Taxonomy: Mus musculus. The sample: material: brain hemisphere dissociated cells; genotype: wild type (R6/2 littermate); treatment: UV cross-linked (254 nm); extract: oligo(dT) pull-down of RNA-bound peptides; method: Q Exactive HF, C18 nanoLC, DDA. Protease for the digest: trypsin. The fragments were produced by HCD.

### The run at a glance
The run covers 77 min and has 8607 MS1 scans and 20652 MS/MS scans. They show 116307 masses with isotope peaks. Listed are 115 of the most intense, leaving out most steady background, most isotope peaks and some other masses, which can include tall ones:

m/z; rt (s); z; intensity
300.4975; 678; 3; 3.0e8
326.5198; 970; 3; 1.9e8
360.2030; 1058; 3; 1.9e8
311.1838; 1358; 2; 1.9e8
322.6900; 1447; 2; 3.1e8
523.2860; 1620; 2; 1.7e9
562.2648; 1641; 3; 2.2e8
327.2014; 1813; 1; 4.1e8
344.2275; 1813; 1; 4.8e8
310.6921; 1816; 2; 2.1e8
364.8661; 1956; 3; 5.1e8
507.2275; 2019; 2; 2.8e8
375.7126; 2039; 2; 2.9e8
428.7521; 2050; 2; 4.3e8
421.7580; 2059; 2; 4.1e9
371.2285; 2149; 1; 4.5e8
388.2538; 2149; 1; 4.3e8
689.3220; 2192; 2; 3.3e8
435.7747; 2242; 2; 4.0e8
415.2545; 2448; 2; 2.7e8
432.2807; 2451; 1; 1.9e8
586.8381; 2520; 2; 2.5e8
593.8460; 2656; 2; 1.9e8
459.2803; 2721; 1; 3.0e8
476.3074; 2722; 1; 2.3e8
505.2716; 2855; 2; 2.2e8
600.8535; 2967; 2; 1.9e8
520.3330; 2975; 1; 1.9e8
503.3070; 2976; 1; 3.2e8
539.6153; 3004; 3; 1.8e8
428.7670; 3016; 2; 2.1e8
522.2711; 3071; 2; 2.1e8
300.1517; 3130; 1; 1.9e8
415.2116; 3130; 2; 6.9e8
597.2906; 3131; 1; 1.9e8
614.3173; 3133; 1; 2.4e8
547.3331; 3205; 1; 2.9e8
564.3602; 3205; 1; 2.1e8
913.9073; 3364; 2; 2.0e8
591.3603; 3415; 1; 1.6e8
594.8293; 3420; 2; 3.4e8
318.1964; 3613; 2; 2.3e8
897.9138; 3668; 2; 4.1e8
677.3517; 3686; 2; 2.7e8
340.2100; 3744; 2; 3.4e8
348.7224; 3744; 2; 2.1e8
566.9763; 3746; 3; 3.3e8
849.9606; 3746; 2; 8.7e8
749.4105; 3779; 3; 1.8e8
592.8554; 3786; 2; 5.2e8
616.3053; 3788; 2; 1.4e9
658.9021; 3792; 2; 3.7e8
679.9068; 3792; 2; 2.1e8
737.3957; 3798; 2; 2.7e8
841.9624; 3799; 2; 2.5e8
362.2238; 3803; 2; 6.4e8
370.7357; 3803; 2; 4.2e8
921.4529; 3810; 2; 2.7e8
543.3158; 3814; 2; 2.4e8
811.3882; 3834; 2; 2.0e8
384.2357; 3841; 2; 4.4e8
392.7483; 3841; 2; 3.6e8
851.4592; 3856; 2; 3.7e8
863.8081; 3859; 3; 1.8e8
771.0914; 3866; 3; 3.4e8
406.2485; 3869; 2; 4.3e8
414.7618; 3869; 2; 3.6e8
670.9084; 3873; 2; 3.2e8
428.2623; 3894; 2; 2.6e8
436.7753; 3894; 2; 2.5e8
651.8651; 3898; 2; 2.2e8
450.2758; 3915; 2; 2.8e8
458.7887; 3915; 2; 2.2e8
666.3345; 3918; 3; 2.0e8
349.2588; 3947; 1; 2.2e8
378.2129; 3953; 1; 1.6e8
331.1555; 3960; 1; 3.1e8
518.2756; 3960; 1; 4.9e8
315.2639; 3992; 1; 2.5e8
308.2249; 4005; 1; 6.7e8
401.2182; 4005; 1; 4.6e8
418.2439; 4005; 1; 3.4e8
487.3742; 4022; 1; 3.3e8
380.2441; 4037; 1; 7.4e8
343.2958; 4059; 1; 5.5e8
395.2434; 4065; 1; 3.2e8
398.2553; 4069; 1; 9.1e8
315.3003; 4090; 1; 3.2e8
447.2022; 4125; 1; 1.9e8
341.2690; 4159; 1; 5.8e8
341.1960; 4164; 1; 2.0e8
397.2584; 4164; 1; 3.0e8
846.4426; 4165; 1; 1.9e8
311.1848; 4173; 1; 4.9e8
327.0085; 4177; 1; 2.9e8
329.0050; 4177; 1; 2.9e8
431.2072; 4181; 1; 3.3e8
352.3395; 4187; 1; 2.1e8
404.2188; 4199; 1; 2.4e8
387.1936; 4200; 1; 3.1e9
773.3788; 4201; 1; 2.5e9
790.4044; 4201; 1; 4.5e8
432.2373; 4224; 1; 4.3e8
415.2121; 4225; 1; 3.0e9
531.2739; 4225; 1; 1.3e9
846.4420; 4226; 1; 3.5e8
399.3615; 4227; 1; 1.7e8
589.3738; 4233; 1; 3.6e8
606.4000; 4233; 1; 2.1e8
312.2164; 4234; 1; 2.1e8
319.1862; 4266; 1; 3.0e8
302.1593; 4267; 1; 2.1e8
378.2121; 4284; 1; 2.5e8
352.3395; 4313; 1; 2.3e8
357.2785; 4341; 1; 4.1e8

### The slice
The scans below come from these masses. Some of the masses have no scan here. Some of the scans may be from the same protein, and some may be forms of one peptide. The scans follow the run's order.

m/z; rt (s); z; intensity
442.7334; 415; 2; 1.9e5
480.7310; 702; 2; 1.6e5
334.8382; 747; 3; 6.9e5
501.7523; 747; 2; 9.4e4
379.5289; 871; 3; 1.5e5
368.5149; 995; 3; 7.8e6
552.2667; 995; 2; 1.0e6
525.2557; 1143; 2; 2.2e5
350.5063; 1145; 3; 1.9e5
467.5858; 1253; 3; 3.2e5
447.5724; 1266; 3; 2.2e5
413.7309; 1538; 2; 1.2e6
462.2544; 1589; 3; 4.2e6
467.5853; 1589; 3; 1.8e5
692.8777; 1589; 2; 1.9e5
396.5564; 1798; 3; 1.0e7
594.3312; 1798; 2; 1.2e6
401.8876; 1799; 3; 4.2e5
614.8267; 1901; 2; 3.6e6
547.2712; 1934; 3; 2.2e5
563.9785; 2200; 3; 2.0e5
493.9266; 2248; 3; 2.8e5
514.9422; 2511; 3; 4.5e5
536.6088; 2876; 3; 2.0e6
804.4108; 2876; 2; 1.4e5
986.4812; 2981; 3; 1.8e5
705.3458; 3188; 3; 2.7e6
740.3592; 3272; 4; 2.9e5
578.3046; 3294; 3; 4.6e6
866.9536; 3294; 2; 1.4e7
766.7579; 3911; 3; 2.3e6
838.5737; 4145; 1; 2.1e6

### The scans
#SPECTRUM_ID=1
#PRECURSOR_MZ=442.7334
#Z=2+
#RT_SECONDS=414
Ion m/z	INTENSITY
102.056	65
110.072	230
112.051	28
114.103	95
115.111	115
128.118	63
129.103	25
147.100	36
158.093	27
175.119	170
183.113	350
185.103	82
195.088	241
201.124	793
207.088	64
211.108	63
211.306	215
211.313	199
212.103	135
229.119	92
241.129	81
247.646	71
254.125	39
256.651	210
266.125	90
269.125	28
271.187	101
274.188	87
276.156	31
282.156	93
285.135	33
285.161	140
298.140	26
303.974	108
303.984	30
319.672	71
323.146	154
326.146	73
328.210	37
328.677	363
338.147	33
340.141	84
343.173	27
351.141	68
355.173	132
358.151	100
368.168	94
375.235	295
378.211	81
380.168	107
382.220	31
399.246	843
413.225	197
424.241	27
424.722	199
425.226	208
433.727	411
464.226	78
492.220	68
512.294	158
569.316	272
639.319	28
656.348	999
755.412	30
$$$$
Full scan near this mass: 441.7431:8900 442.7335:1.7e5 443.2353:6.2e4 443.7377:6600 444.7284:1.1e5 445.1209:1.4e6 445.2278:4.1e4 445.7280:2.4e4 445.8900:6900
Peak annotations: 175.119 is y1 +R, 274.188 is y2 +V, 375.235 is y3 +T, 512.294 is y4 +H, 256.651 is y4++, 569.316 is y5 +G, 285.161 is y5++, 656.348 is y6 +S, 328.677 is y6++, 755.412 is y7 +V, 378.211 is y7++, 229.119 is b2 +EV, 158.093 is y1-NH3, 247.646 is y4-H2O++, 276.156 is y5-H2O++, 639.319 is y6-NH3, 319.672 is y6-H2O++, 211.108 is b2-H2O, 298.140 is b3-H2O, 492.220 is b5-H2O, 102.056 is a1, 201.124 is a2, 433.727 is prec-H2O++, 195.088 is int. GH, 110.072 is immonium H
Suggested sequence: EVSGHTVR 99%
From: SAFB-like transcription modulator (Sltm, Q8CH25)

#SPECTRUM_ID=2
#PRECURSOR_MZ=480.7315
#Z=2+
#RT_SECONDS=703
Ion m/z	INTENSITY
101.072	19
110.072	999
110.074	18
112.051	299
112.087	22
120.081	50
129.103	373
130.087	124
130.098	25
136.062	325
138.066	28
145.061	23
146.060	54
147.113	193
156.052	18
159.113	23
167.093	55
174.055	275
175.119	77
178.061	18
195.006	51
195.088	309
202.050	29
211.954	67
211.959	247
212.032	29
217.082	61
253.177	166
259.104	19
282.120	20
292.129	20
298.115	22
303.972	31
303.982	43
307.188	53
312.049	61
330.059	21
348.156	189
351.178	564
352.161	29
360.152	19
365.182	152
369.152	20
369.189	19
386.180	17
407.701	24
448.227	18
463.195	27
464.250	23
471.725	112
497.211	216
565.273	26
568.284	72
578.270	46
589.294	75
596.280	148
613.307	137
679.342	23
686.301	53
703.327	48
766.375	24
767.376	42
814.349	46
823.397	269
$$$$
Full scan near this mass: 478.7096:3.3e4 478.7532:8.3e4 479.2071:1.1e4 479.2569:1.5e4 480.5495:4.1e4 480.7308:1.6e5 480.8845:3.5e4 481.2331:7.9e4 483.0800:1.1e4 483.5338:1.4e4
Peak annotations: 147.113 is y1 +K, 365.182 is y2 +W[+31.9898], 464.250 is y3 +V, 679.342 is y5 +SQ, 766.375 is y6 +S, 823.397 is y7 +G, 195.088 is b2 +HG, 282.120 is b3 +S, 369.152 is b4 +S, 497.211 is b5 +Q, 596.280 is b6 +V, 814.349 is b7 +W[+31.9898], 129.103 is y1-H2O, 130.087 is y1-NH3, 348.156 is y2-NH3, 578.270 is b6-H2O, 167.093 is a2, 568.284 is a6, 471.725 is prec-H2O++, 145.061 is int. GS, 360.152 is int. GSSQ, 101.072 is immonium Q, 110.072 is immonium H
Suggested sequence: HGSSQVW[+31.9898]K 90%
From: Filaggrin-2 (FLG2, Q5D862, Homo sapiens), a common contaminant

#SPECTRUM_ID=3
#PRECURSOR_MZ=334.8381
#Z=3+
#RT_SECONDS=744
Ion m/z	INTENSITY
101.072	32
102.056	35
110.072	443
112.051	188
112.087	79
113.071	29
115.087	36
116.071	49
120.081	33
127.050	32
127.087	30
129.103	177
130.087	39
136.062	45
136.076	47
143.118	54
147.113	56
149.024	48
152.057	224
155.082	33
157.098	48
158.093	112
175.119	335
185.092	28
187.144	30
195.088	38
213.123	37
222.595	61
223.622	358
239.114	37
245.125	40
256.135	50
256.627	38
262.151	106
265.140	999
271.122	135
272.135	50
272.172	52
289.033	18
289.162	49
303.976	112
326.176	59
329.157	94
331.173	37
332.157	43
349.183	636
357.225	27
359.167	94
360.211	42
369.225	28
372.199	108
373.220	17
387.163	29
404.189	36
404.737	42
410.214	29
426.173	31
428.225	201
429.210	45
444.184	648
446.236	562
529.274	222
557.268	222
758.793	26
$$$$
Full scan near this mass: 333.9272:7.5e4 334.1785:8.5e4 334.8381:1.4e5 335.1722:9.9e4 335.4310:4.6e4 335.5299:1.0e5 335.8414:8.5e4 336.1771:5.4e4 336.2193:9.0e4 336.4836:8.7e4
Peak annotations: 175.119 is y1 +R, 262.151 is y2 +S, 349.183 is y3 +S, 446.236 is y4 +P, 223.622 is y4++, 329.157 is b3 +GDR, 444.184 is b4 +D, 222.595 is b4++, 557.268 is b5 +L, 158.093 is y1-NH3, 245.125 is y2-NH3, 331.173 is y3-H2O, 332.157 is y3-NH3, 428.225 is y4-H2O, 429.210 is y4-NH3, 426.173 is b4-H2O, 529.274 is a5, 157.098 is int. PS-CO, 185.092 is int. PS, 272.135 is int. DR, 387.163 is int. DRD, 112.087 is immonium R-NH3
Suggested sequence: GDRDLPSSR 99%
From: RNA-binding protein 15 (Rbm15, Q0VBL3)

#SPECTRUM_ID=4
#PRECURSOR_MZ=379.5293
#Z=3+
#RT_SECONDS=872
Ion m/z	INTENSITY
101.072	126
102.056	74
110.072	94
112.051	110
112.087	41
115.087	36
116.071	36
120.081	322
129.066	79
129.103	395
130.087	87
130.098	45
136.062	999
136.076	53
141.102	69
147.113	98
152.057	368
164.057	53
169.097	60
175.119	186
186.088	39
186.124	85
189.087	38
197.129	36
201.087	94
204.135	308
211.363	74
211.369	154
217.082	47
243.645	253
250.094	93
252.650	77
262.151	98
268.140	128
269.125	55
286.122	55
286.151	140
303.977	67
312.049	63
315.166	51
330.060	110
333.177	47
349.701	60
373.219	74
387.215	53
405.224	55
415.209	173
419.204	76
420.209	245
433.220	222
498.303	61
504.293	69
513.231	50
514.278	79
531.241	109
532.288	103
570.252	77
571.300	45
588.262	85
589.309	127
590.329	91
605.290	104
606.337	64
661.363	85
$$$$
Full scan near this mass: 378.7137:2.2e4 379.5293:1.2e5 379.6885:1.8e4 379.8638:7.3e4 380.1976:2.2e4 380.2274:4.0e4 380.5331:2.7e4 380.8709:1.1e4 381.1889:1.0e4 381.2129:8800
Peak annotations: 147.113 is y1 +K, 204.135 is y2 +G, 333.177 is y3 +E, 420.209 is y4 +S, 605.290 is y6 +GQ, 286.151 is b2 +ER, 433.220 is b3 +F, 532.288 is b4 +V, 589.309 is b5 +G, 129.103 is y1-H2O, 130.087 is y1-NH3, 186.124 is y2-H2O, 315.166 is y3-H2O, 531.241 is y5-NH3, 588.262 is y6-NH3, 268.140 is b2-H2O, 269.125 is b2-NH3, 415.209 is b3-H2O, 514.278 is b4-H2O, 571.300 is b5-H2O, 102.056 is a1, 405.224 is a3, 504.293 is a4, 101.072 is immonium Q, 112.087 is immonium R-NH3, 120.081 is immonium F
Suggested sequence: ERFVGQSEGK 99%
From: SAFB-like transcription modulator (Sltm, Q8CH25)

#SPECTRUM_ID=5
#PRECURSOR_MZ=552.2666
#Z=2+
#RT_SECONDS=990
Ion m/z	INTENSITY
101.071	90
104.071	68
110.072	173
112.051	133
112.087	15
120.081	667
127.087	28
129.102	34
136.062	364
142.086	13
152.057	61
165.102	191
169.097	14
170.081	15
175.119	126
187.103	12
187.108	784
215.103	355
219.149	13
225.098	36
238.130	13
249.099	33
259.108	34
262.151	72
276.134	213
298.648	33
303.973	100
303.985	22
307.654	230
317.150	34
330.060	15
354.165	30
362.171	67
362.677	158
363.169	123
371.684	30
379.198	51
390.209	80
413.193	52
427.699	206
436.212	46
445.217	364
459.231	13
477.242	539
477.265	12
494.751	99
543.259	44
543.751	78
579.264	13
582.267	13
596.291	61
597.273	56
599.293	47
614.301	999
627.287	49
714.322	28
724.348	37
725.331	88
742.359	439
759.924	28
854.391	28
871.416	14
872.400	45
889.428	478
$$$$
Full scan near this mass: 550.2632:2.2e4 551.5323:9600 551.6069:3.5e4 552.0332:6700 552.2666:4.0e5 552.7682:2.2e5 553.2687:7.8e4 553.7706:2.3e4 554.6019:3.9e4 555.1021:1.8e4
Peak annotations: 175.119 is y1 +R, 262.151 is y2 +S, 390.209 is y3 +Q, 477.242 is y4 +S, 614.301 is y5 +H, 307.654 is y5++, 742.359 is y6 +Q, 371.684 is y6++, 889.428 is y7 +F, 445.217 is y7++, 494.751 is y8++ +V, 215.103 is b2 +DV, 362.171 is b3 +F, 627.287 is b5 +QH, 714.322 is b6 +S, 459.231 is y4-H2O, 596.291 is y5-H2O, 597.273 is y5-NH3, 298.648 is y5-H2O++, 724.348 is y6-H2O, 725.331 is y6-NH3, 362.677 is y6-H2O++, 363.169 is y6-NH3++, 871.416 is y7-H2O, 872.400 is y7-NH3, 436.212 is y7-H2O++, 187.108 is a2, 599.293 is a5, 543.259 is prec-H2O++, 543.751 is prec-NH3++, 225.098 is int. HS, 276.134 is int. FQ, 413.193 is int. FQH, 101.071 is immonium Q, 110.072 is immonium H, 112.087 is immonium R-NH3, 120.081 is immonium F
Suggested sequence: DVFQHSQSR 99%
From: Constitutive coactivator of PPAR-gamma-like protein 1 (FAM120A, Q6A0A9)

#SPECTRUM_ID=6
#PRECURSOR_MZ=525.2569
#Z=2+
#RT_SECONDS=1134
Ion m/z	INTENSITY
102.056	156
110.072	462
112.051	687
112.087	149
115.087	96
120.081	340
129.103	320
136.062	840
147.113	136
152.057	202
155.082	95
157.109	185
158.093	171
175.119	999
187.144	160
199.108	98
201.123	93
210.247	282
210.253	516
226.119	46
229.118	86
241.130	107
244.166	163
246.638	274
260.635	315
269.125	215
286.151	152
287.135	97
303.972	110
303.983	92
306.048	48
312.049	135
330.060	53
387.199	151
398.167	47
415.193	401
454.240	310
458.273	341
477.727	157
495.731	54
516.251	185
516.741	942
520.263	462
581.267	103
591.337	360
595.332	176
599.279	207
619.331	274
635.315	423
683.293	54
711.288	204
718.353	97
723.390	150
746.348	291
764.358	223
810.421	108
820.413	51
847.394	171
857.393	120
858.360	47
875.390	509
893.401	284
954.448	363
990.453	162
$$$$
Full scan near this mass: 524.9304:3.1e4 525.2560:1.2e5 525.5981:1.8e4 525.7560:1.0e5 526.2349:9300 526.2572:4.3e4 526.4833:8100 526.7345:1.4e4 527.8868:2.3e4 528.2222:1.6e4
Peak annotations: 175.119 is y1 +R, 635.315 is y5, 764.358 is y6 +E, 893.401 is y7 +E, 286.151 is b2 +RE, 415.193 is b3 +E, 599.279 is b5 +PS, 746.348 is b6 +F, 875.390 is b7 +E, 157.109 is y1-H2O, 158.093 is y1-NH3, 287.135 is y2-NH3, 269.125 is b2-NH3, 398.167 is b3-NH3, 581.267 is b5-H2O, 858.360 is b7-NH3, 387.199 is a3, 718.353 is a6, 847.394 is a7, 516.251 is prec-H2O++, 516.741 is prec-NH3++, 102.056 is immonium E, 112.087 is immonium R-NH3, 120.081 is immonium F
Suggested sequence: REEPSFER 99%
From: SAFB-like transcription modulator (Sltm, Q8CH25)

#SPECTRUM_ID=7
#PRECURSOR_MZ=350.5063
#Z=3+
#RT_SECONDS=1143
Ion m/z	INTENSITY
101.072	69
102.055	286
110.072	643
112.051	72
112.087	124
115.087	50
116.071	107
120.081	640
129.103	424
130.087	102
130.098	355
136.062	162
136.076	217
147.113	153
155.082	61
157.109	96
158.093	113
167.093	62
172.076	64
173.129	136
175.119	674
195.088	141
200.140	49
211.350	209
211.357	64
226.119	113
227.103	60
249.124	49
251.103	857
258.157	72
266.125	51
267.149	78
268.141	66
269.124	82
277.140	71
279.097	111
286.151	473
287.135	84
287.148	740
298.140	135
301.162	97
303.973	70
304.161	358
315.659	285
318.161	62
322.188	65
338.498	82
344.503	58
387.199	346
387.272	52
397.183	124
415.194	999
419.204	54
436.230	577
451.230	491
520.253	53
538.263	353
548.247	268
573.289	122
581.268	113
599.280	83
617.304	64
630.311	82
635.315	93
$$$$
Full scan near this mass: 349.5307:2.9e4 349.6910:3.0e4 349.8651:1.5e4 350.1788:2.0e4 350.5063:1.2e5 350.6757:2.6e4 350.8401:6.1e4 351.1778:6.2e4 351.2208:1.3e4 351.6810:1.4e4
Same neutral mass as scan 6, in a different charge state and at about the same time. Recurring here: scan 6's b2, b3, b5, y1 and y5.
Peak annotations: 175.119 is y1 +R, 304.161 is y2 +E, 451.230 is y3 +F, 226.119 is y3++, 538.263 is y4 +S, 635.315 is y5 +P, 318.161 is y5++, 286.151 is b2 +RE, 415.194 is b3 +E, 599.280 is b5 +PS, 157.109 is y1-H2O, 158.093 is y1-NH3, 287.135 is y2-NH3, 520.253 is y4-H2O, 617.304 is y5-H2O, 268.141 is b2-H2O, 269.124 is b2-NH3, 397.183 is b3-H2O, 581.268 is b5-H2O, 258.157 is a2, 387.199 is a3, 344.503 is prec-H2O+++, 227.103 is int. EP, 102.055 is immonium E, 112.087 is immonium R-NH3, 120.081 is immonium F
Suggested sequence: REEPSFER 99%
From: SAFB-like transcription modulator (Sltm, Q8CH25)

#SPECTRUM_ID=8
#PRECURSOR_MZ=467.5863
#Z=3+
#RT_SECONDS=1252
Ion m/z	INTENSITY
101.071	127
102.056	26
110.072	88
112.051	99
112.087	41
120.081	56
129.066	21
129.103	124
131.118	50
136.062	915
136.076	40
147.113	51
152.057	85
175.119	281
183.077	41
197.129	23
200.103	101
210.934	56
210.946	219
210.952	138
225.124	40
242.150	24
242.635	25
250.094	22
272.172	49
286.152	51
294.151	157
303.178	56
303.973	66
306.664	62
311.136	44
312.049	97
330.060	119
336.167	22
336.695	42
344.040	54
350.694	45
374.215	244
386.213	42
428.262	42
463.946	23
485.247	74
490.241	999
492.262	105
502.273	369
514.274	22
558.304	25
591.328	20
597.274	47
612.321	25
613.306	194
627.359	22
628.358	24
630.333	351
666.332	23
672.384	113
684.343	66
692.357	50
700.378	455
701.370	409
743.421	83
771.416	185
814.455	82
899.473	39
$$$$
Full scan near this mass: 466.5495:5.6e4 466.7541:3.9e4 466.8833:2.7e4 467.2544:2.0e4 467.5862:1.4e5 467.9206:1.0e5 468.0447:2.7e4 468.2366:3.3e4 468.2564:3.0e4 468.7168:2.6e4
Peak annotations: 175.119 is y1 +R, 303.178 is y2 +Q, 374.215 is y3 +A, 502.273 is y4 +Q, 630.333 is y5 +Q, 701.370 is y6 +A, 814.455 is y7 +L, 490.241 is b4, 294.151 is b5++ +P, 700.378 is b6 +L, 350.694 is b6++, 771.416 is b7 +A, 386.213 is b7++, 899.473 is b8 +Q, 514.274 is b9++ +Q, 286.152 is y2-NH3, 485.247 is y4-NH3, 613.306 is y5-NH3, 684.343 is y6-NH3, 672.384 is a6, 743.421 is a7, 200.103 is int. AQ, 101.071 is immonium Q, 112.087 is immonium R-NH3, 136.076 is immonium Y
Suggested sequence: RYP[+15.9949]GPLAQQAQR 50%
From: ELAV-like protein 2 (Elavl2, Q60899), if the peptide is right

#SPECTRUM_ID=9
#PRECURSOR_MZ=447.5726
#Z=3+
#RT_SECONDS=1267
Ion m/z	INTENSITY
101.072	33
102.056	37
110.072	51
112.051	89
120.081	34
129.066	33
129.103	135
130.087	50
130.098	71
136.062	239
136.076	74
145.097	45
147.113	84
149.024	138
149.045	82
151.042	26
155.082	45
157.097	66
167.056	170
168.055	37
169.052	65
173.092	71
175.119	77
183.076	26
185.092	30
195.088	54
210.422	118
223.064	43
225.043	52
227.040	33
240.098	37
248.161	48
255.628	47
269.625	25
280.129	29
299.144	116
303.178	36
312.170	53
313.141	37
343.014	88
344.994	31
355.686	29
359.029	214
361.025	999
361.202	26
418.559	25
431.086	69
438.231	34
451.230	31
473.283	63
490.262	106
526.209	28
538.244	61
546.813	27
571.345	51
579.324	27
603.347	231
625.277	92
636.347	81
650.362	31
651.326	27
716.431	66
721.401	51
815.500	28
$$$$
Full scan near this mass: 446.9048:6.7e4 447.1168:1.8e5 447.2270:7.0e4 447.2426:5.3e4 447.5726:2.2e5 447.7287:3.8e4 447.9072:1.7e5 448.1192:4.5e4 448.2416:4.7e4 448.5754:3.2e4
Peak annotations: 147.113 is y1 +K, 248.161 is y2 +T, 490.262 is y4 +NQ, 603.347 is y5 +L, 716.431 is y6 +I, 815.500 is y7 +V, 418.559 is y11+++, 185.092 is b2 +SP, 526.209 is b5 +GHM[+15.9949], 625.277 is b6 +V, 313.141 is b6++, 129.103 is y1-H2O, 130.087 is y1-NH3, 157.097 is a2, 101.072 is immonium Q, 110.072 is immonium H
Suggested sequence: SPGHM[+15.9949]VILNQTK 99%
From: SAFB-like transcription modulator (Sltm, Q8CH25)

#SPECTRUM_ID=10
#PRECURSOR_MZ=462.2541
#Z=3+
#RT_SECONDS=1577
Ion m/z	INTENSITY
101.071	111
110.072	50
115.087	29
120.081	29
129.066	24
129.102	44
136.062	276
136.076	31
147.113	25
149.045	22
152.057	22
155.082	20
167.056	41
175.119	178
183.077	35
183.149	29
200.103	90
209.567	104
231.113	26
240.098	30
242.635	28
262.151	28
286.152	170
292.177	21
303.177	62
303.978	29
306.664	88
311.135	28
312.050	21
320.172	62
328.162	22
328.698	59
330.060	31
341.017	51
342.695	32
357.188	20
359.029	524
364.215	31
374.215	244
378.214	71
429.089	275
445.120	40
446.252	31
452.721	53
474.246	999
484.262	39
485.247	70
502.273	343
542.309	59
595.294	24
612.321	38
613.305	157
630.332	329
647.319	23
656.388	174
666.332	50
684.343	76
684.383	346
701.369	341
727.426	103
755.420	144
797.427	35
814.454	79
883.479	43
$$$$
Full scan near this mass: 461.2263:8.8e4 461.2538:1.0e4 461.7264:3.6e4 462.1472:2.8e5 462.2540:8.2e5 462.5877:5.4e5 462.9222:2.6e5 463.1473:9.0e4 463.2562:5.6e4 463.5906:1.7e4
Peak annotations: 175.119 is y1 +R, 303.177 is y2 +Q, 374.215 is y3 +A, 502.273 is y4 +Q, 630.332 is y5 +Q, 701.369 is y6 +A, 814.454 is y7 +L, 320.172 is b2 +RY, 474.246 is b4 +PG, 286.152 is b5++ +P, 684.383 is b6 +L, 342.695 is b6++, 755.420 is b7 +A, 378.214 is b7++, 883.479 is b8 +Q, 357.188 is y3-NH3, 484.262 is y4-H2O, 485.247 is y4-NH3, 613.305 is y5-NH3, 684.343 is y6-NH3, 797.427 is y7-NH3, 292.177 is a2, 446.252 is a4, 656.388 is a6, 727.426 is a7, 155.082 is int. PG, 200.103 is int. AQ, 328.162 is int. AQQ, 101.071 is immonium Q, 136.076 is immonium Y
Suggested sequence: RYPGPLAQQAQR 99%
From: ELAV-like protein 2 (Elavl2, Q60899)

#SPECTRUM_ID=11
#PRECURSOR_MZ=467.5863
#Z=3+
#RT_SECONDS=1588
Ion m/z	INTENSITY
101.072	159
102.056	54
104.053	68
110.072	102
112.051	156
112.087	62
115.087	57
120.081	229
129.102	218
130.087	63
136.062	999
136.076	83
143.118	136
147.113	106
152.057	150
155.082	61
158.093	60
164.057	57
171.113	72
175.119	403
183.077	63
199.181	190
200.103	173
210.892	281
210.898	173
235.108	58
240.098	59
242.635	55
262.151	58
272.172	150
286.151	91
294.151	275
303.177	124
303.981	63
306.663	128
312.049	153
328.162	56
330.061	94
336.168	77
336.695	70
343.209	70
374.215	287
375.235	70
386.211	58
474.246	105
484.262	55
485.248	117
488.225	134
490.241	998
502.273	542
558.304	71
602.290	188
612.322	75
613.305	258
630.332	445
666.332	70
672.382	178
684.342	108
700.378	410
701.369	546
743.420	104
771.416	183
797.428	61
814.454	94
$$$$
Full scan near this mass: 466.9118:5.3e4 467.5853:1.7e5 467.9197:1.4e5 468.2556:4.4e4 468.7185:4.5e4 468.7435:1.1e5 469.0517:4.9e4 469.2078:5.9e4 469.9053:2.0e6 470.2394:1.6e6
Peak annotations: 175.119 is y1 +R, 303.177 is y2 +Q, 374.215 is y3 +A, 502.273 is y4 +Q, 630.332 is y5 +Q, 701.369 is y6 +A, 814.454 is y7 +L, 490.241 is b4, 294.151 is b5++ +P, 700.378 is b6 +L, 771.416 is b7 +A, 386.211 is b7++, 158.093 is y1-NH3, 286.151 is y2-NH3, 484.262 is y4-H2O, 485.248 is y4-NH3, 613.305 is y5-NH3, 684.342 is y6-NH3, 797.428 is y7-NH3, 672.382 is a6, 743.420 is a7, 155.082 is int. GP, 200.103 is int. AQ, 328.162 is int. AQQ, 101.072 is immonium Q, 112.087 is immonium R-NH3, 136.076 is immonium Y
Suggested sequence: RYP[+15.9949]GPLAQQAQR 50%
From: ELAV-like protein 2 (Elavl2, Q60899), if the peptide is right

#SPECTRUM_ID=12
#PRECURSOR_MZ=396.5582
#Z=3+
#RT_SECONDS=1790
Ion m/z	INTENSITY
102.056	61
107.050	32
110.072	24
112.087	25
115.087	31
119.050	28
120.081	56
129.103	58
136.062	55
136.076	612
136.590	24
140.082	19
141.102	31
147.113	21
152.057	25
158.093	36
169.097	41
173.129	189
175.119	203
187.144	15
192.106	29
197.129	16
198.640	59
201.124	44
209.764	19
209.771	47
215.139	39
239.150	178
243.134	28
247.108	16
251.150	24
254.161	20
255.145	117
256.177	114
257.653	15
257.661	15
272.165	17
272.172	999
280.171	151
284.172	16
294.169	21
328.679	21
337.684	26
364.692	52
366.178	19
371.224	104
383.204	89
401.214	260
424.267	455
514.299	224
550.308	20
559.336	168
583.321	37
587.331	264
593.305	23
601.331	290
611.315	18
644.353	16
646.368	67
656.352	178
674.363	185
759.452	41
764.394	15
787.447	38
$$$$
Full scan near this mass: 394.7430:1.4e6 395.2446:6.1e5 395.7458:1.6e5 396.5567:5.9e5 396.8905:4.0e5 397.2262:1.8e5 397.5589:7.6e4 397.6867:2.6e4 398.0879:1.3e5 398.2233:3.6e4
Peak annotations: 175.119 is y1 +R, 272.172 is y2 +P, 136.590 is y2++, 401.214 is y3 +E, 514.299 is y4 +L, 257.653 is y4++, 601.331 is y5 +S, 764.394 is y6 +Y, 256.177 is b2 +VR, 424.267 is b4 +PA, 587.331 is b5 +Y, 294.169 is b5++, 674.363 is b6 +S, 337.684 is b6++, 787.447 is b7 +L, 158.093 is y1-NH3, 254.161 is y2-H2O, 255.145 is y2-NH3, 383.204 is y3-H2O, 192.106 is y3-H2O++, 583.321 is y5-H2O, 239.150 is b2-NH3, 120.081 is b2-NH3++, 656.352 is b6-H2O, 328.679 is b6-H2O++, 559.336 is a5, 646.368 is a6, 759.452 is a7, 141.102 is int. PA-CO, 169.097 is int. PA, 173.129 is int. SL-CO, 201.124 is int. SL, 215.139 is int. LE-CO, 243.134 is int. LE, 102.056 is immonium E, 112.087 is immonium R-NH3, 136.076 is immonium Y
Suggested sequence: VRPAYSLEPR 99%
From: RNA-binding protein 15 (Rbm15, Q0VBL3)

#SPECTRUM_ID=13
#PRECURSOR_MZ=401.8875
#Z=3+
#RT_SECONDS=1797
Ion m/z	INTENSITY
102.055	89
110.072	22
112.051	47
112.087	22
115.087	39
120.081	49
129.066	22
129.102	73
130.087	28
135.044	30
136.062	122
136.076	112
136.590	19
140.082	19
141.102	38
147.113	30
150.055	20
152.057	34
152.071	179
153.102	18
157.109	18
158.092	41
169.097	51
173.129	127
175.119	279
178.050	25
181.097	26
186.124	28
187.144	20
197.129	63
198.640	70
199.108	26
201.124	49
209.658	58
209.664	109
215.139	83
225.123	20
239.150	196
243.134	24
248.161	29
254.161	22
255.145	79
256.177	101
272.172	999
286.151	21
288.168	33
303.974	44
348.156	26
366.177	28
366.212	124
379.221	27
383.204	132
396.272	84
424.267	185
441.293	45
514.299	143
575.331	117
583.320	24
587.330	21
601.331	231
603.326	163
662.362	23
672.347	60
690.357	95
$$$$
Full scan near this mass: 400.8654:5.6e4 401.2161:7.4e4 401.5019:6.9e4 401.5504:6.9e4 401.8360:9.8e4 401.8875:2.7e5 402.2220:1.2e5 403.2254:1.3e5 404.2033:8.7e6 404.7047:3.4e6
Compared with scan 12, this peptide measures about 15.99 Da heavier. Shared peaks include scan 12's b2, y1, y2, y2++, y4 and y5. Shifted by that mass: scan 12's b5 to 603.326, b6 to 690.357.
Peak annotations: 175.119 is y1 +R, 272.172 is y2 +P, 136.590 is y2++, 514.299 is y4 +LE, 601.331 is y5 +S, 256.177 is b2 +VR, 603.326 is b5 +P[+15.9949]AY, 690.357 is b6 +S, 157.109 is y1-H2O, 158.092 is y1-NH3, 254.161 is y2-H2O, 255.145 is y2-NH3, 383.204 is y3-H2O, 583.320 is y5-H2O, 239.150 is b2-NH3, 120.081 is b2-NH3++, 672.347 is b6-H2O, 575.331 is a5, 662.362 is a6, 173.129 is int. SL-CO, 201.124 is int. SL, 215.139 is int. LE-CO, 225.123 is int. LE-H2O, 243.134 is int. LE, 348.156 is int. P[+15.9949]AY, 102.055 is immonium E, 112.087 is immonium R-NH3, 136.076 is immonium Y
Suggested sequence: VRP[+15.9949]AYSLEPR 55%
From: RNA-binding protein 15 (Rbm15, Q0VBL3), if the peptide is right

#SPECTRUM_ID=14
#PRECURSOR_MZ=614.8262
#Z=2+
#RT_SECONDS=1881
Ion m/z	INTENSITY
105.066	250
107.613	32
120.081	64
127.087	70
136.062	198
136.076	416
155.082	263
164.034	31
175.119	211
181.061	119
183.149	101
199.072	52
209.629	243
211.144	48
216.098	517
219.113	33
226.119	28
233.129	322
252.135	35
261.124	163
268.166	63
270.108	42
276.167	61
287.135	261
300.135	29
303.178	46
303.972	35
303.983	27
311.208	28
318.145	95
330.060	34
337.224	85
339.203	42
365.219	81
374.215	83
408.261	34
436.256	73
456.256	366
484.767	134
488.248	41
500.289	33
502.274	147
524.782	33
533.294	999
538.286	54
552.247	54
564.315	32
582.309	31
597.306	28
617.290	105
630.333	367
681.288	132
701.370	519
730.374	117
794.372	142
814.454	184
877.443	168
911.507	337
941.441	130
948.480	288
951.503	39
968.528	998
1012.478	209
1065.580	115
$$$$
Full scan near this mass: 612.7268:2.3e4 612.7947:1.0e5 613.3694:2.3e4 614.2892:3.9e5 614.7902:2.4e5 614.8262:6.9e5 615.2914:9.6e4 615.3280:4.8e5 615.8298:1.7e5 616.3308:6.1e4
Against scan 10, this peptide measures about 156.10 Da lighter. The peaks in common include scan 10's y1, y2, y3, y4, y5, y6 and y7. Shifted by that mass: scan 10's b4 to 318.145 (b3 here).
Peak annotations: 175.119 is y1 +R, 303.178 is y2 +Q, 374.215 is y3 +A, 502.274 is y4 +Q, 630.333 is y5 +Q, 701.370 is y6 +A, 814.454 is y7 +L, 911.507 is y8 +P, 456.256 is y8++, 968.528 is y9 +G, 484.767 is y9++, 1065.580 is y10 +P, 533.294 is y10++, 261.124 is b2 +YP, 318.145 is b3 +G, 951.503 is y9-NH3, 524.782 is y10-NH3++, 300.135 is b3-H2O, 233.129 is a2, 127.087 is int. PG-CO, 155.082 is int. PG, 183.149 is int. PL-CO, 211.144 is int. PL, 252.135 is int. PGP, 268.166 is int. GPL, 339.203 is int. GPLA, 365.219 is int. PGPL, 436.256 is int. PGPLA, 564.315 is int. PGPLAQ, 136.076 is immonium Y
Suggested sequence: YPGPLAQQAQR 99%
From: ELAV-like protein 2 (Elavl2, Q60899)

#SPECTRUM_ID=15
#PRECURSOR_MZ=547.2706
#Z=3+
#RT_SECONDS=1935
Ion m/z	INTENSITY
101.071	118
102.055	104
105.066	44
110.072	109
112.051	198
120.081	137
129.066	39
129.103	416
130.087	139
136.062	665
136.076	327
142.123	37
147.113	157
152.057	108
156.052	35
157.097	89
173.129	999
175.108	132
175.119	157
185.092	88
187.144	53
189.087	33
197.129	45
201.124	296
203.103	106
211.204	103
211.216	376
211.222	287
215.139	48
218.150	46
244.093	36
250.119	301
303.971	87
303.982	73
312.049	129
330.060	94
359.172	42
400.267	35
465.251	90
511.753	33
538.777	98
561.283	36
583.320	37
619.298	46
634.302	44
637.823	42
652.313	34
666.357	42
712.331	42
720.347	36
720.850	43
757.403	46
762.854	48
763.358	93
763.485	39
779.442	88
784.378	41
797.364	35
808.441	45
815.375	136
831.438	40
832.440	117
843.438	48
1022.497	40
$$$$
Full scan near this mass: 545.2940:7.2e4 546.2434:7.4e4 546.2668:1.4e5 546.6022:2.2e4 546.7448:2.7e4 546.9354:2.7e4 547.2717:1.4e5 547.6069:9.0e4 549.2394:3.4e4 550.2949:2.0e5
Peak annotations: 147.113 is y1 +K, 218.150 is y2 +A, 583.320 is y5 +HEV, 1022.497 is y8 +YLM[+31.9898], 511.753 is y8++, 619.298 is y10++ +SQ, 720.347 is y12++ +TT, 201.124 is b2 +SL, 129.103 is y1-H2O, 130.087 is y1-NH3, 763.358 is b7-H2O, 173.129 is a2, 101.071 is immonium Q, 102.055 is immonium E, 110.072 is immonium H, 136.076 is immonium Y, 720.850 is y12++ 13C
Suggested sequence: SLTTSQYLM[+31.9898]HEVAK 40%
From: Constitutive coactivator of PPAR-gamma-like protein 1 (FAM120A, Q6A0A9), if the peptide is right

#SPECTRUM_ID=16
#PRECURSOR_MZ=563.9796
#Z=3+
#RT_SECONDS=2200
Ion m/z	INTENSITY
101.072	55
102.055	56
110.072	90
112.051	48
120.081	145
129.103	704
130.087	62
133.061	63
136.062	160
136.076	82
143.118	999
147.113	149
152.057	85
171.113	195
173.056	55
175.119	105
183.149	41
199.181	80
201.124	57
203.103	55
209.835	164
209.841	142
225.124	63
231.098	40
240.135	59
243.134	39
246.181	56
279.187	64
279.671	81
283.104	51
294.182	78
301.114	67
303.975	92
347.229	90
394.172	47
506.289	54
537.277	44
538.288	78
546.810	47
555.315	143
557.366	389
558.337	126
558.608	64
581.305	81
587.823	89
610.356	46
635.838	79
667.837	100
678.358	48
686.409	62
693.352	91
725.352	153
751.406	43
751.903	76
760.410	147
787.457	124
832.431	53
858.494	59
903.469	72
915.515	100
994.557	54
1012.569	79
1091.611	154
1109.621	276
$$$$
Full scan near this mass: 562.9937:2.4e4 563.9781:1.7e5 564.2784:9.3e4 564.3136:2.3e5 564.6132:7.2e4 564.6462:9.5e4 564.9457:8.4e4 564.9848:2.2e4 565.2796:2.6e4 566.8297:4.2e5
Peak annotations: 147.113 is y1 +K, 246.181 is y2 +V, 347.229 is y3 +T, 557.366 is y5 +PI, 279.187 is y5++, 686.409 is y6 +E, 787.457 is y7 +T, 858.494 is y8 +A, 915.515 is y9 +G, 1012.569 is y10 +P, 1109.621 is y11 +P, 555.315 is y11++, 760.410 is y15++, 171.113 is b2 +GL, 581.305 is b6, 678.358 is b7 +P, 832.431 is b9 +PG, 903.469 is b10 +A, 129.103 is y1-H2O, 130.087 is y1-NH3, 994.557 is y10-H2O, 1091.611 is y11-H2O, 610.356 is y12-H2O++, 751.406 is y15-H2O++, 751.903 is y15-NH3++, 143.118 is a2, 201.124 is int. TV, 203.103 is int. TE-CO, 231.098 is int. TE, 240.135 is int. Q[-17.0265]K, 283.104 is int. NGQ[-17.0265], 102.055 is immonium E
Suggested sequence: GLNGQ[-17.0265]KPPGATEPITVK 40%; else GLN[-17.0265]GQKPPGATEPITVK 30%
From: ELAV-like protein 2 (Elavl2, Q60899), if the peptide is right

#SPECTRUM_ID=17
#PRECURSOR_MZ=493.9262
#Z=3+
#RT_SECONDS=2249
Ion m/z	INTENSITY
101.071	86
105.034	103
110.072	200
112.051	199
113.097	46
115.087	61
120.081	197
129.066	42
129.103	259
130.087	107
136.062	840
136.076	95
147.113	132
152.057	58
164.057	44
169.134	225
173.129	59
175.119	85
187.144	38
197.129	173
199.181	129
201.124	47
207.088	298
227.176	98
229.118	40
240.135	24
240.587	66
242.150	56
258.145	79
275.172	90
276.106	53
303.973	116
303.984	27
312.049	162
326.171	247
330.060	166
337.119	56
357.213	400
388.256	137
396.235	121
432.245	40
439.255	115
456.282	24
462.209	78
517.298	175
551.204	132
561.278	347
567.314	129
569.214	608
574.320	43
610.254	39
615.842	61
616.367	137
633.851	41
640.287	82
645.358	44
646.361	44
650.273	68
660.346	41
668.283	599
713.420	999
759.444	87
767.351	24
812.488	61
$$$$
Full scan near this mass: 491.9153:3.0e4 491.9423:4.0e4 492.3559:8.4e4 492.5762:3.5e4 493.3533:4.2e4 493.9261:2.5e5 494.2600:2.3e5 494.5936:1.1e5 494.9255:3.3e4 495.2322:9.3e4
Peak annotations: 147.113 is y1 +K, 275.172 is y2 +Q, 388.256 is y3 +L, 517.298 is y4 +E, 616.367 is y5 +V, 713.420 is y6 +P, 357.213 is y6++, 812.488 is y7 +V, 456.282 is y8++ +V, 569.214 is b5, 668.283 is b6 +V, 767.351 is b7 +V, 129.103 is y1-H2O, 130.087 is y1-NH3, 258.145 is y2-NH3, 240.587 is b4-H2O++, 551.204 is b5-H2O, 276.106 is b5-H2O++, 650.273 is b6-H2O, 640.287 is a6, 169.134 is int. VP-CO, 197.129 is int. VP, 201.124 is int. VE-CO, 229.118 is int. VE, 242.150 is int. LQ, 326.171 is int. PVE, 439.255 is int. PVEL, 567.314 is int. PVELQ, 101.071 is immonium Q, 110.072 is immonium H
Suggested sequence: HC[+57.0215]P[+15.9949]SAVVPVELQK 45%; else H[+15.9949]C[+57.0215]PSAVVPVELQK 30%
From: Constitutive coactivator of PPAR-gamma-like protein 1 (FAM120A, Q6A0A9), if the peptide is right

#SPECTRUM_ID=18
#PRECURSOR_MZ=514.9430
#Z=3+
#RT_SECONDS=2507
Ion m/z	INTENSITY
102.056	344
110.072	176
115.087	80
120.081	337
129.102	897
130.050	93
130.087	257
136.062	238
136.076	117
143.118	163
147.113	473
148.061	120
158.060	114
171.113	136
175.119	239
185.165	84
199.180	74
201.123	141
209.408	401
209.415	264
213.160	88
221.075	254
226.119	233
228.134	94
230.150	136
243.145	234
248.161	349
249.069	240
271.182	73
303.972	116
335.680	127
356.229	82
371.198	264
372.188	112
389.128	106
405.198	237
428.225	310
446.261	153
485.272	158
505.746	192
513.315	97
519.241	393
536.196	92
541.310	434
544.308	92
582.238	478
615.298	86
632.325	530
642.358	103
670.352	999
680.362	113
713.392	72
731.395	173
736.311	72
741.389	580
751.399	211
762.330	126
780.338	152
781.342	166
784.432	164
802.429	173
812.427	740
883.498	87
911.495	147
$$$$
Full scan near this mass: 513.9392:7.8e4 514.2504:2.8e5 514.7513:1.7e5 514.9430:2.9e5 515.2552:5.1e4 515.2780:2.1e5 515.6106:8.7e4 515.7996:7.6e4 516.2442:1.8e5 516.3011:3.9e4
Peak annotations: 148.061 is y1 +E, 405.198 is y3 +KE, 519.241 is y4 +N, 632.325 is y5 +L, 731.395 is y6 +V, 802.429 is y7 +A, 428.225 is b4, 541.310 is b5 +L, 670.352 is b6 +E, 335.680 is b6++, 741.389 is b7 +A, 371.198 is b7++, 812.427 is b8 +A, 911.495 is b9 +V, 130.050 is y1-H2O, 615.298 is y5-NH3, 513.315 is a5, 642.358 is a6, 713.392 is a7, 784.432 is a8, 883.498 is a9, 356.229 is int. LNK, 372.188 is int. NKE, 485.272 is int. LNKE, 102.056 is immonium E
Suggested sequence: REAALEAAVLNKEE 99%
From: Constitutive coactivator of PPAR-gamma-like protein 1 (FAM120A, Q6A0A9)

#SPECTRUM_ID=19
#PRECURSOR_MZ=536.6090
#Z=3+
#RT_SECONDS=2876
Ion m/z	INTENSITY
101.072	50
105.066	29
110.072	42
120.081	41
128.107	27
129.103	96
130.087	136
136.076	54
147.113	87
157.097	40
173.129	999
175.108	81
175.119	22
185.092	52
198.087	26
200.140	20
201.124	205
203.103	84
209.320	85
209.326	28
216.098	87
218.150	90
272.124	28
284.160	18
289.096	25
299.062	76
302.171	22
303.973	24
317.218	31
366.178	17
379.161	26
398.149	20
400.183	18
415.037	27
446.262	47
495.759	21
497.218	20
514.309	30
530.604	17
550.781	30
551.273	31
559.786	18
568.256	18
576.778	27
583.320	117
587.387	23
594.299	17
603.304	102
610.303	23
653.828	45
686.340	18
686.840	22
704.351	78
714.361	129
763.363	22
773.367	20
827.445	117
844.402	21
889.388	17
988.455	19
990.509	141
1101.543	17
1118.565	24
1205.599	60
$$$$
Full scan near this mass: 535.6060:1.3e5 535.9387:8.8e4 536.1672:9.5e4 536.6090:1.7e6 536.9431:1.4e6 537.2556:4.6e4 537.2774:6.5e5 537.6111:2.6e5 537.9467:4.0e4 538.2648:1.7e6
Peak annotations: 147.113 is y1 +K, 218.150 is y2 +A, 317.218 is y3 +V, 446.262 is y4 +E, 583.320 is y5 +H, 714.361 is y6 +M, 827.445 is y7 +L, 990.509 is y8 +Y, 495.759 is y8++, 1118.565 is y9 +Q, 559.786 is y9++, 1205.599 is y10 +S, 603.304 is y10++, 653.828 is y11++ +T, 704.351 is y12++ +T, 201.124 is b2 +SL, 302.171 is b3 +T, 129.103 is y1-H2O, 130.087 is y1-NH3, 200.140 is y2-H2O, 1101.543 is y9-NH3, 550.781 is y9-H2O++, 551.273 is y9-NH3++, 594.299 is y10-H2O++, 284.160 is b3-H2O, 763.363 is b7-H2O, 686.840 is b12-H2O++, 173.129 is a2, 530.604 is prec-H2O+++, 175.108 is int. TT-CO, 185.092 is int. TT-H2O, 198.087 is int. SQ-H2O, 203.103 is int. TT, 216.098 is int. SQ, 366.178 is int. HEV, 379.161 is int. SQY, 398.149 is int. MHE, 497.218 is int. MHEV, 101.072 is immonium Q, 110.072 is immonium H, 136.076 is immonium Y
Suggested sequence: SLTTSQYLMHEVAK 99%
From: Constitutive coactivator of PPAR-gamma-like protein 1 (FAM120A, Q6A0A9)

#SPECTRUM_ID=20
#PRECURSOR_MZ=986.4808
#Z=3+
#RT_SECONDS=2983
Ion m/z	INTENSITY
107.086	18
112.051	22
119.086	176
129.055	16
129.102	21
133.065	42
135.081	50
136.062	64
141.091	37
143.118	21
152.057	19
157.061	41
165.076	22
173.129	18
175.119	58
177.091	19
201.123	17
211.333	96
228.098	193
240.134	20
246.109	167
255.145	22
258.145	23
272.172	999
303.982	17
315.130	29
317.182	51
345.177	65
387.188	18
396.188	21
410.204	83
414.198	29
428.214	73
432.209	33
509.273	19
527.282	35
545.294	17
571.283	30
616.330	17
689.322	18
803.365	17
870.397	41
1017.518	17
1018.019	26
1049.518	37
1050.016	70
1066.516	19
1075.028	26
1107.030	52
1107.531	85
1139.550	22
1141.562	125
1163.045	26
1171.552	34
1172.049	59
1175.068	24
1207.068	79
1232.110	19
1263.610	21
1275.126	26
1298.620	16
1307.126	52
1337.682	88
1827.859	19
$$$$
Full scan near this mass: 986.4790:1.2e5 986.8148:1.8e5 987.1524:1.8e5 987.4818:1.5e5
Peak annotations: 175.119 is y1 +R, 272.172 is y2 +P, 689.322 is y7, 803.365 is y8 +N, 1141.562 is y11 +PQL, 571.283 is y11++, 1337.682 is y13 +PV, 1049.518 is y20++, 1107.030 is y21++ +N[+0.9840], 1171.552 is y22++ +E, 1263.610 is y24++ +LA, 1307.126 is y25++ +S, 246.109 is b3 +SSA, 345.177 is b4 +V, 432.209 is b5 +S, 545.294 is b6 +L, 616.330 is b7 +A, 255.145 is y2-NH3, 1017.518 is y20-CH4SO++, 1075.028 is y21-CH4SO++, 1139.550 is y22-CH4SO++, 1163.045 is y22-NH3++, 1275.126 is y25-CH4SO++, 1298.620 is y25-NH3++, 157.061 is b2-H2O, 228.098 is b3-H2O, 414.198 is b5-H2O, 527.282 is b6-H2O, 317.182 is a4, 173.129 is int. SL-CO, 201.123 is int. SL, 240.134 is int. EK-H2O, 258.145 is int. EK, 387.188 is int. EEK, 1018.019 is y20-CH4SO++ 13C, 1050.016 is y20++ 13C, 1107.531 is y21++ 13C, 1172.049 is y22++ 13C
Suggested sequence: SSAVSLAEN[+0.9840]GVM[+15.9949]AEEKPVPQLNGSTGDPR 95%
From: Constitutive coactivator of PPAR-gamma-like protein 1 (FAM120A, Q6A0A9)

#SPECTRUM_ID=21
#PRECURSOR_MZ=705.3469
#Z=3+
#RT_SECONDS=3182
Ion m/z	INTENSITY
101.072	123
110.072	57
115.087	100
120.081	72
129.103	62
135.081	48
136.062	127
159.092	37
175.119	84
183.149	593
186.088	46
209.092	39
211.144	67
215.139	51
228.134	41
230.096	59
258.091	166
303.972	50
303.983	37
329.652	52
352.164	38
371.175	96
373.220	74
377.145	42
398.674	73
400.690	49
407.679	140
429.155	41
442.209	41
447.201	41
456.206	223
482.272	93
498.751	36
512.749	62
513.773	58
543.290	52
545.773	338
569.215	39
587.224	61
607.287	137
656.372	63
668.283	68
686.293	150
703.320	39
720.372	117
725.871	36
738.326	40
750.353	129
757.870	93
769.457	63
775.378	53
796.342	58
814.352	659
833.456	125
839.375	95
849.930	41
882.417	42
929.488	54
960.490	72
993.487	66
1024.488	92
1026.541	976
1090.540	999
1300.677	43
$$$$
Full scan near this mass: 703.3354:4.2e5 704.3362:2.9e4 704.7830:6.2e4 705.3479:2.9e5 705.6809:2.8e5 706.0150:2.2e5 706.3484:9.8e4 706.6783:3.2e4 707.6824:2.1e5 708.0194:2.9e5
Peak annotations: 175.119 is y1 +R, 373.220 is y3 +PT, 607.287 is y5 +SM[+15.9949], 720.372 is y6 +L, 833.456 is y7 +L, 993.487 is y8 +C[+57.0215], 1090.540 is y9 +P, 545.773 is y9++, 1300.677 is y11 +PI, 429.155 is b4, 587.224 is b6 +GT, 686.293 is b7 +V, 814.352 is b8 +Q, 407.679 is b8++, 456.206 is b9++ +P, 1024.488 is b10 +I, 512.749 is b10++, 543.290 is y5-CH4SO, 656.372 is y6-CH4SO, 769.457 is y7-CH4SO, 929.488 is y8-CH4SO, 1026.541 is y9-CH4SO, 513.773 is y9-CH4SO++, 569.215 is b6-H2O, 668.283 is b7-H2O, 750.353 is b8-CH4SO, 796.342 is b8-H2O, 398.674 is b8-H2O++, 447.201 is b9-H2O++, 960.490 is b10-CH4SO, 183.149 is int. PI-CO, 211.144 is int. PI, 228.134 is int. VQ, 230.096 is int. PC[+57.0215]-CO, 258.091 is int. PC[+57.0215], 371.175 is int. IPC[+57.0215], 101.072 is immonium Q, 110.072 is immonium H
Suggested sequence: GSHM[+15.9949]GTVQPIPC[+57.0215]LLSM[+15.9949]PTR 99%
From: Constitutive coactivator of PPAR-gamma-like protein 1 (FAM120A, Q6A0A9)

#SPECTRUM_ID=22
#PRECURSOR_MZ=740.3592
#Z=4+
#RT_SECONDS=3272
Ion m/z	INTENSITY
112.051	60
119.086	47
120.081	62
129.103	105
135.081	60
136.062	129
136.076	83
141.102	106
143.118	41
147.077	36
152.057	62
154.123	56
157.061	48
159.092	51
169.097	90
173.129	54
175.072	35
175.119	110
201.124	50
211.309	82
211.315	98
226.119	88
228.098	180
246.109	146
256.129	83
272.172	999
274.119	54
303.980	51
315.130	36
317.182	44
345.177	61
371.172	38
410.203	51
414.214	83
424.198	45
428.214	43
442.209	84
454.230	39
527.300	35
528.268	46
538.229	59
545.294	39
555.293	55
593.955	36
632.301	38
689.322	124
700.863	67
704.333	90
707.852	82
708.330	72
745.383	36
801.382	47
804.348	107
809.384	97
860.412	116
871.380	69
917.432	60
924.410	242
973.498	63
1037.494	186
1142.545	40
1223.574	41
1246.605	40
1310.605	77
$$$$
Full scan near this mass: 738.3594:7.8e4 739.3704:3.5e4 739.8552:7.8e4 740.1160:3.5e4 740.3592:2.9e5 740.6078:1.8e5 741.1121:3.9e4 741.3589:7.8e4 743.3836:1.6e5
Peak annotations: 175.119 is y1 +R, 272.172 is y2 +P, 632.301 is y6, 689.322 is y7 +G, 804.348 is y8 +N[+0.9840], 917.432 is y9 +L, 1142.545 is y11 +PQ, 175.072 is b2 +SS, 246.109 is b3 +A, 345.177 is b4 +V, 545.294 is b6 +SL, 157.061 is b2-H2O, 228.098 is b3-H2O, 801.382 is b16-H2O++, 147.077 is a2, 317.182 is a4, 315.130 is int. AEN, 428.214 is int. LAEN, 454.230 is int. PQLN[+0.9840]
Suggested sequence: SSAVSLAENGVM[+15.9949]AEEKPVPQLN[+0.9840]GSTGDPR with an M+1 precursor 90%
From: Constitutive coactivator of PPAR-gamma-like protein 1 (FAM120A, Q6A0A9)

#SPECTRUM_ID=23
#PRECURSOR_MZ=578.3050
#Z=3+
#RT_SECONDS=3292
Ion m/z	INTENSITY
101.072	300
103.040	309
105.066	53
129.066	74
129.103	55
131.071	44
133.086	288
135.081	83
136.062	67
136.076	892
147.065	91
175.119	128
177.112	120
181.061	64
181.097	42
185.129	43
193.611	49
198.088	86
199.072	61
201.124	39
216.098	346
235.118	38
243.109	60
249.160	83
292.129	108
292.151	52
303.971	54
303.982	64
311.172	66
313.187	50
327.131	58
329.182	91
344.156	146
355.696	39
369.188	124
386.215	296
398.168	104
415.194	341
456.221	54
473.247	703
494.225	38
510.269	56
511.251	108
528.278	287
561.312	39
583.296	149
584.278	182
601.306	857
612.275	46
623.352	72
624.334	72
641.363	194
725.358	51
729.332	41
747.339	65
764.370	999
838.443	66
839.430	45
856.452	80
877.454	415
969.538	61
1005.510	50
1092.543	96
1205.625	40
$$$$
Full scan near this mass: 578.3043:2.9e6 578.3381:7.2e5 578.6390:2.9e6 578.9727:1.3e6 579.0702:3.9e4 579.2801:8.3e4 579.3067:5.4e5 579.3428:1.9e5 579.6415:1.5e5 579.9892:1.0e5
Peak annotations: 175.119 is y1 +R, 386.215 is y3 +PN, 193.611 is y3++, 473.247 is y4 +S, 601.306 is y5 +Q, 764.370 is y6 +Y, 877.454 is y7 +L, 1005.510 is y8 +Q, 1092.543 is y9 +S, 1205.625 is y10 +L, 216.098 is b2 +TN, 344.156 is b3 +Q, 415.194 is b4 +A, 528.278 is b5 +I, 641.363 is b6 +L, 856.452 is b8 +SQ, 969.538 is b9 +L, 369.188 is y3-NH3, 456.221 is y4-NH3, 583.296 is y5-H2O, 584.278 is y5-NH3, 292.151 is y5-H2O++, 747.339 is y6-NH3, 198.088 is b2-H2O, 199.072 is b2-NH3, 327.131 is b3-NH3, 398.168 is b4-NH3, 510.269 is b5-H2O, 511.251 is b5-NH3, 623.352 is b6-H2O, 624.334 is b6-NH3, 838.443 is b8-H2O, 839.430 is b8-NH3, 185.129 is int. AI, 201.124 is int. LS, 243.109 is int. NQ, 292.129 is int. YQ, 311.172 is int. LSQ-H2O, 313.187 is int. QAI, 329.182 is int. LSQ, 101.072 is immonium Q, 136.076 is immonium Y
Suggested sequence: TNQAILSQLYQSPNR 99%
From: ELAV-like protein 2 (Elavl2, Q60899)

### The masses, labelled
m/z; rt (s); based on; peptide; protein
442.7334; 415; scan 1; EVSGHTVR; Sltm
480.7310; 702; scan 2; HGSSQVW[+31.9898]K; FLG2 of Homo sapiens, a contaminant
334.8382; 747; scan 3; GDRDLPSSR; Rbm15
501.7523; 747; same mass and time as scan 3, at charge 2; GDRDLPSSR; Rbm15
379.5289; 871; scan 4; ERFVGQSEGK; Sltm
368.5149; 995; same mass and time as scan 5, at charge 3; DVFQHSQSR; FAM120A
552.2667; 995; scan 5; DVFQHSQSR; FAM120A
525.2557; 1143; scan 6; REEPSFER; Sltm
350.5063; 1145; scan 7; REEPSFER; Sltm
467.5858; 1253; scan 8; RYP[+15.9949]GPLAQQAQR (only a guess); Elavl2, if the peptide is right
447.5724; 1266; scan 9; SPGHM[+15.9949]VILNQTK; Sltm
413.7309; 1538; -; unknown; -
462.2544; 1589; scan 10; RYPGPLAQQAQR; Elavl2
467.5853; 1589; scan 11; RYP[+15.9949]GPLAQQAQR (only a guess); Elavl2, if the peptide is right
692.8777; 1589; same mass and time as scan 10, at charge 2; RYPGPLAQQAQR; Elavl2
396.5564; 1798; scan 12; VRPAYSLEPR; Rbm15
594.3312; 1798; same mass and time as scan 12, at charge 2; VRPAYSLEPR; Rbm15
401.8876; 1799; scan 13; VRP[+15.9949]AYSLEPR (uncertain); Rbm15, if the peptide is right
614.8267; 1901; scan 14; YPGPLAQQAQR; Elavl2
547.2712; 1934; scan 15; SLTTSQYLM[+31.9898]HEVAK (only a guess); FAM120A, if the peptide is right
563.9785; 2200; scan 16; GLNGQ[-17.0265]KPPGATEPITVK (only a guess); Elavl2, if the peptide is right
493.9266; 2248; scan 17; HC[+57.0215]P[+15.9949]SAVVPVELQK (only a guess); FAM120A, if the peptide is right
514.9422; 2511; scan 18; REAALEAAVLNKEE; FAM120A
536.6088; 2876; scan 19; SLTTSQYLMHEVAK; FAM120A
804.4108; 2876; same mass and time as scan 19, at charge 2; SLTTSQYLMHEVAK; FAM120A
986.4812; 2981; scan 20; SSAVSLAEN[+0.9840]GVM[+15.9949]AEEKPVPQLNGSTGDPR; FAM120A
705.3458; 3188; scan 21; GSHM[+15.9949]GTVQPIPC[+57.0215]LLSM[+15.9949]PTR; FAM120A
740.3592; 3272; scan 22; SSAVSLAENGVM[+15.9949]AEEKPVPQLN[+0.9840]GSTGDPR with an M+1 precursor; FAM120A
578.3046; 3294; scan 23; TNQAILSQLYQSPNR; Elavl2
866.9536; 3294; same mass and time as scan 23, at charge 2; TNQAILSQLYQSPNR; Elavl2
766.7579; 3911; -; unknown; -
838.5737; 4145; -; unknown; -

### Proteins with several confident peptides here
- Scans 1, 4, 6, 7 and 9: 4 peptides of SAFB-like transcription modulator (Sltm, Q8CH25). These scans cover residues 552-563, 791-800, 808-815 and 904-911 of its 1031 residues.
- Scans 3 and 12: 2 peptides of RNA-binding protein 15 (Rbm15, Q0VBL3). These scans cover residues 338-347 and 627-635 of its 962 residues. Scan 13 may belong here too.
- Scans 5, 18, 19, 20, 21 and 22: 5 peptides of Constitutive coactivator of PPAR-gamma-like protein 1 (FAM120A, Q6A0A9). These scans cover residues 211-224, 305-313, 518-536, 1038-1066 and 1099-1112 of its 1112 residues. Scans 15 and 17 may belong here too.
- Scans 10, 14 and 23: 3 peptides of ELAV-like protein 2 (Elavl2, Q60899). These scans cover residues 210-236 of its 360 residues. Scans 8, 11 and 16 may belong here too.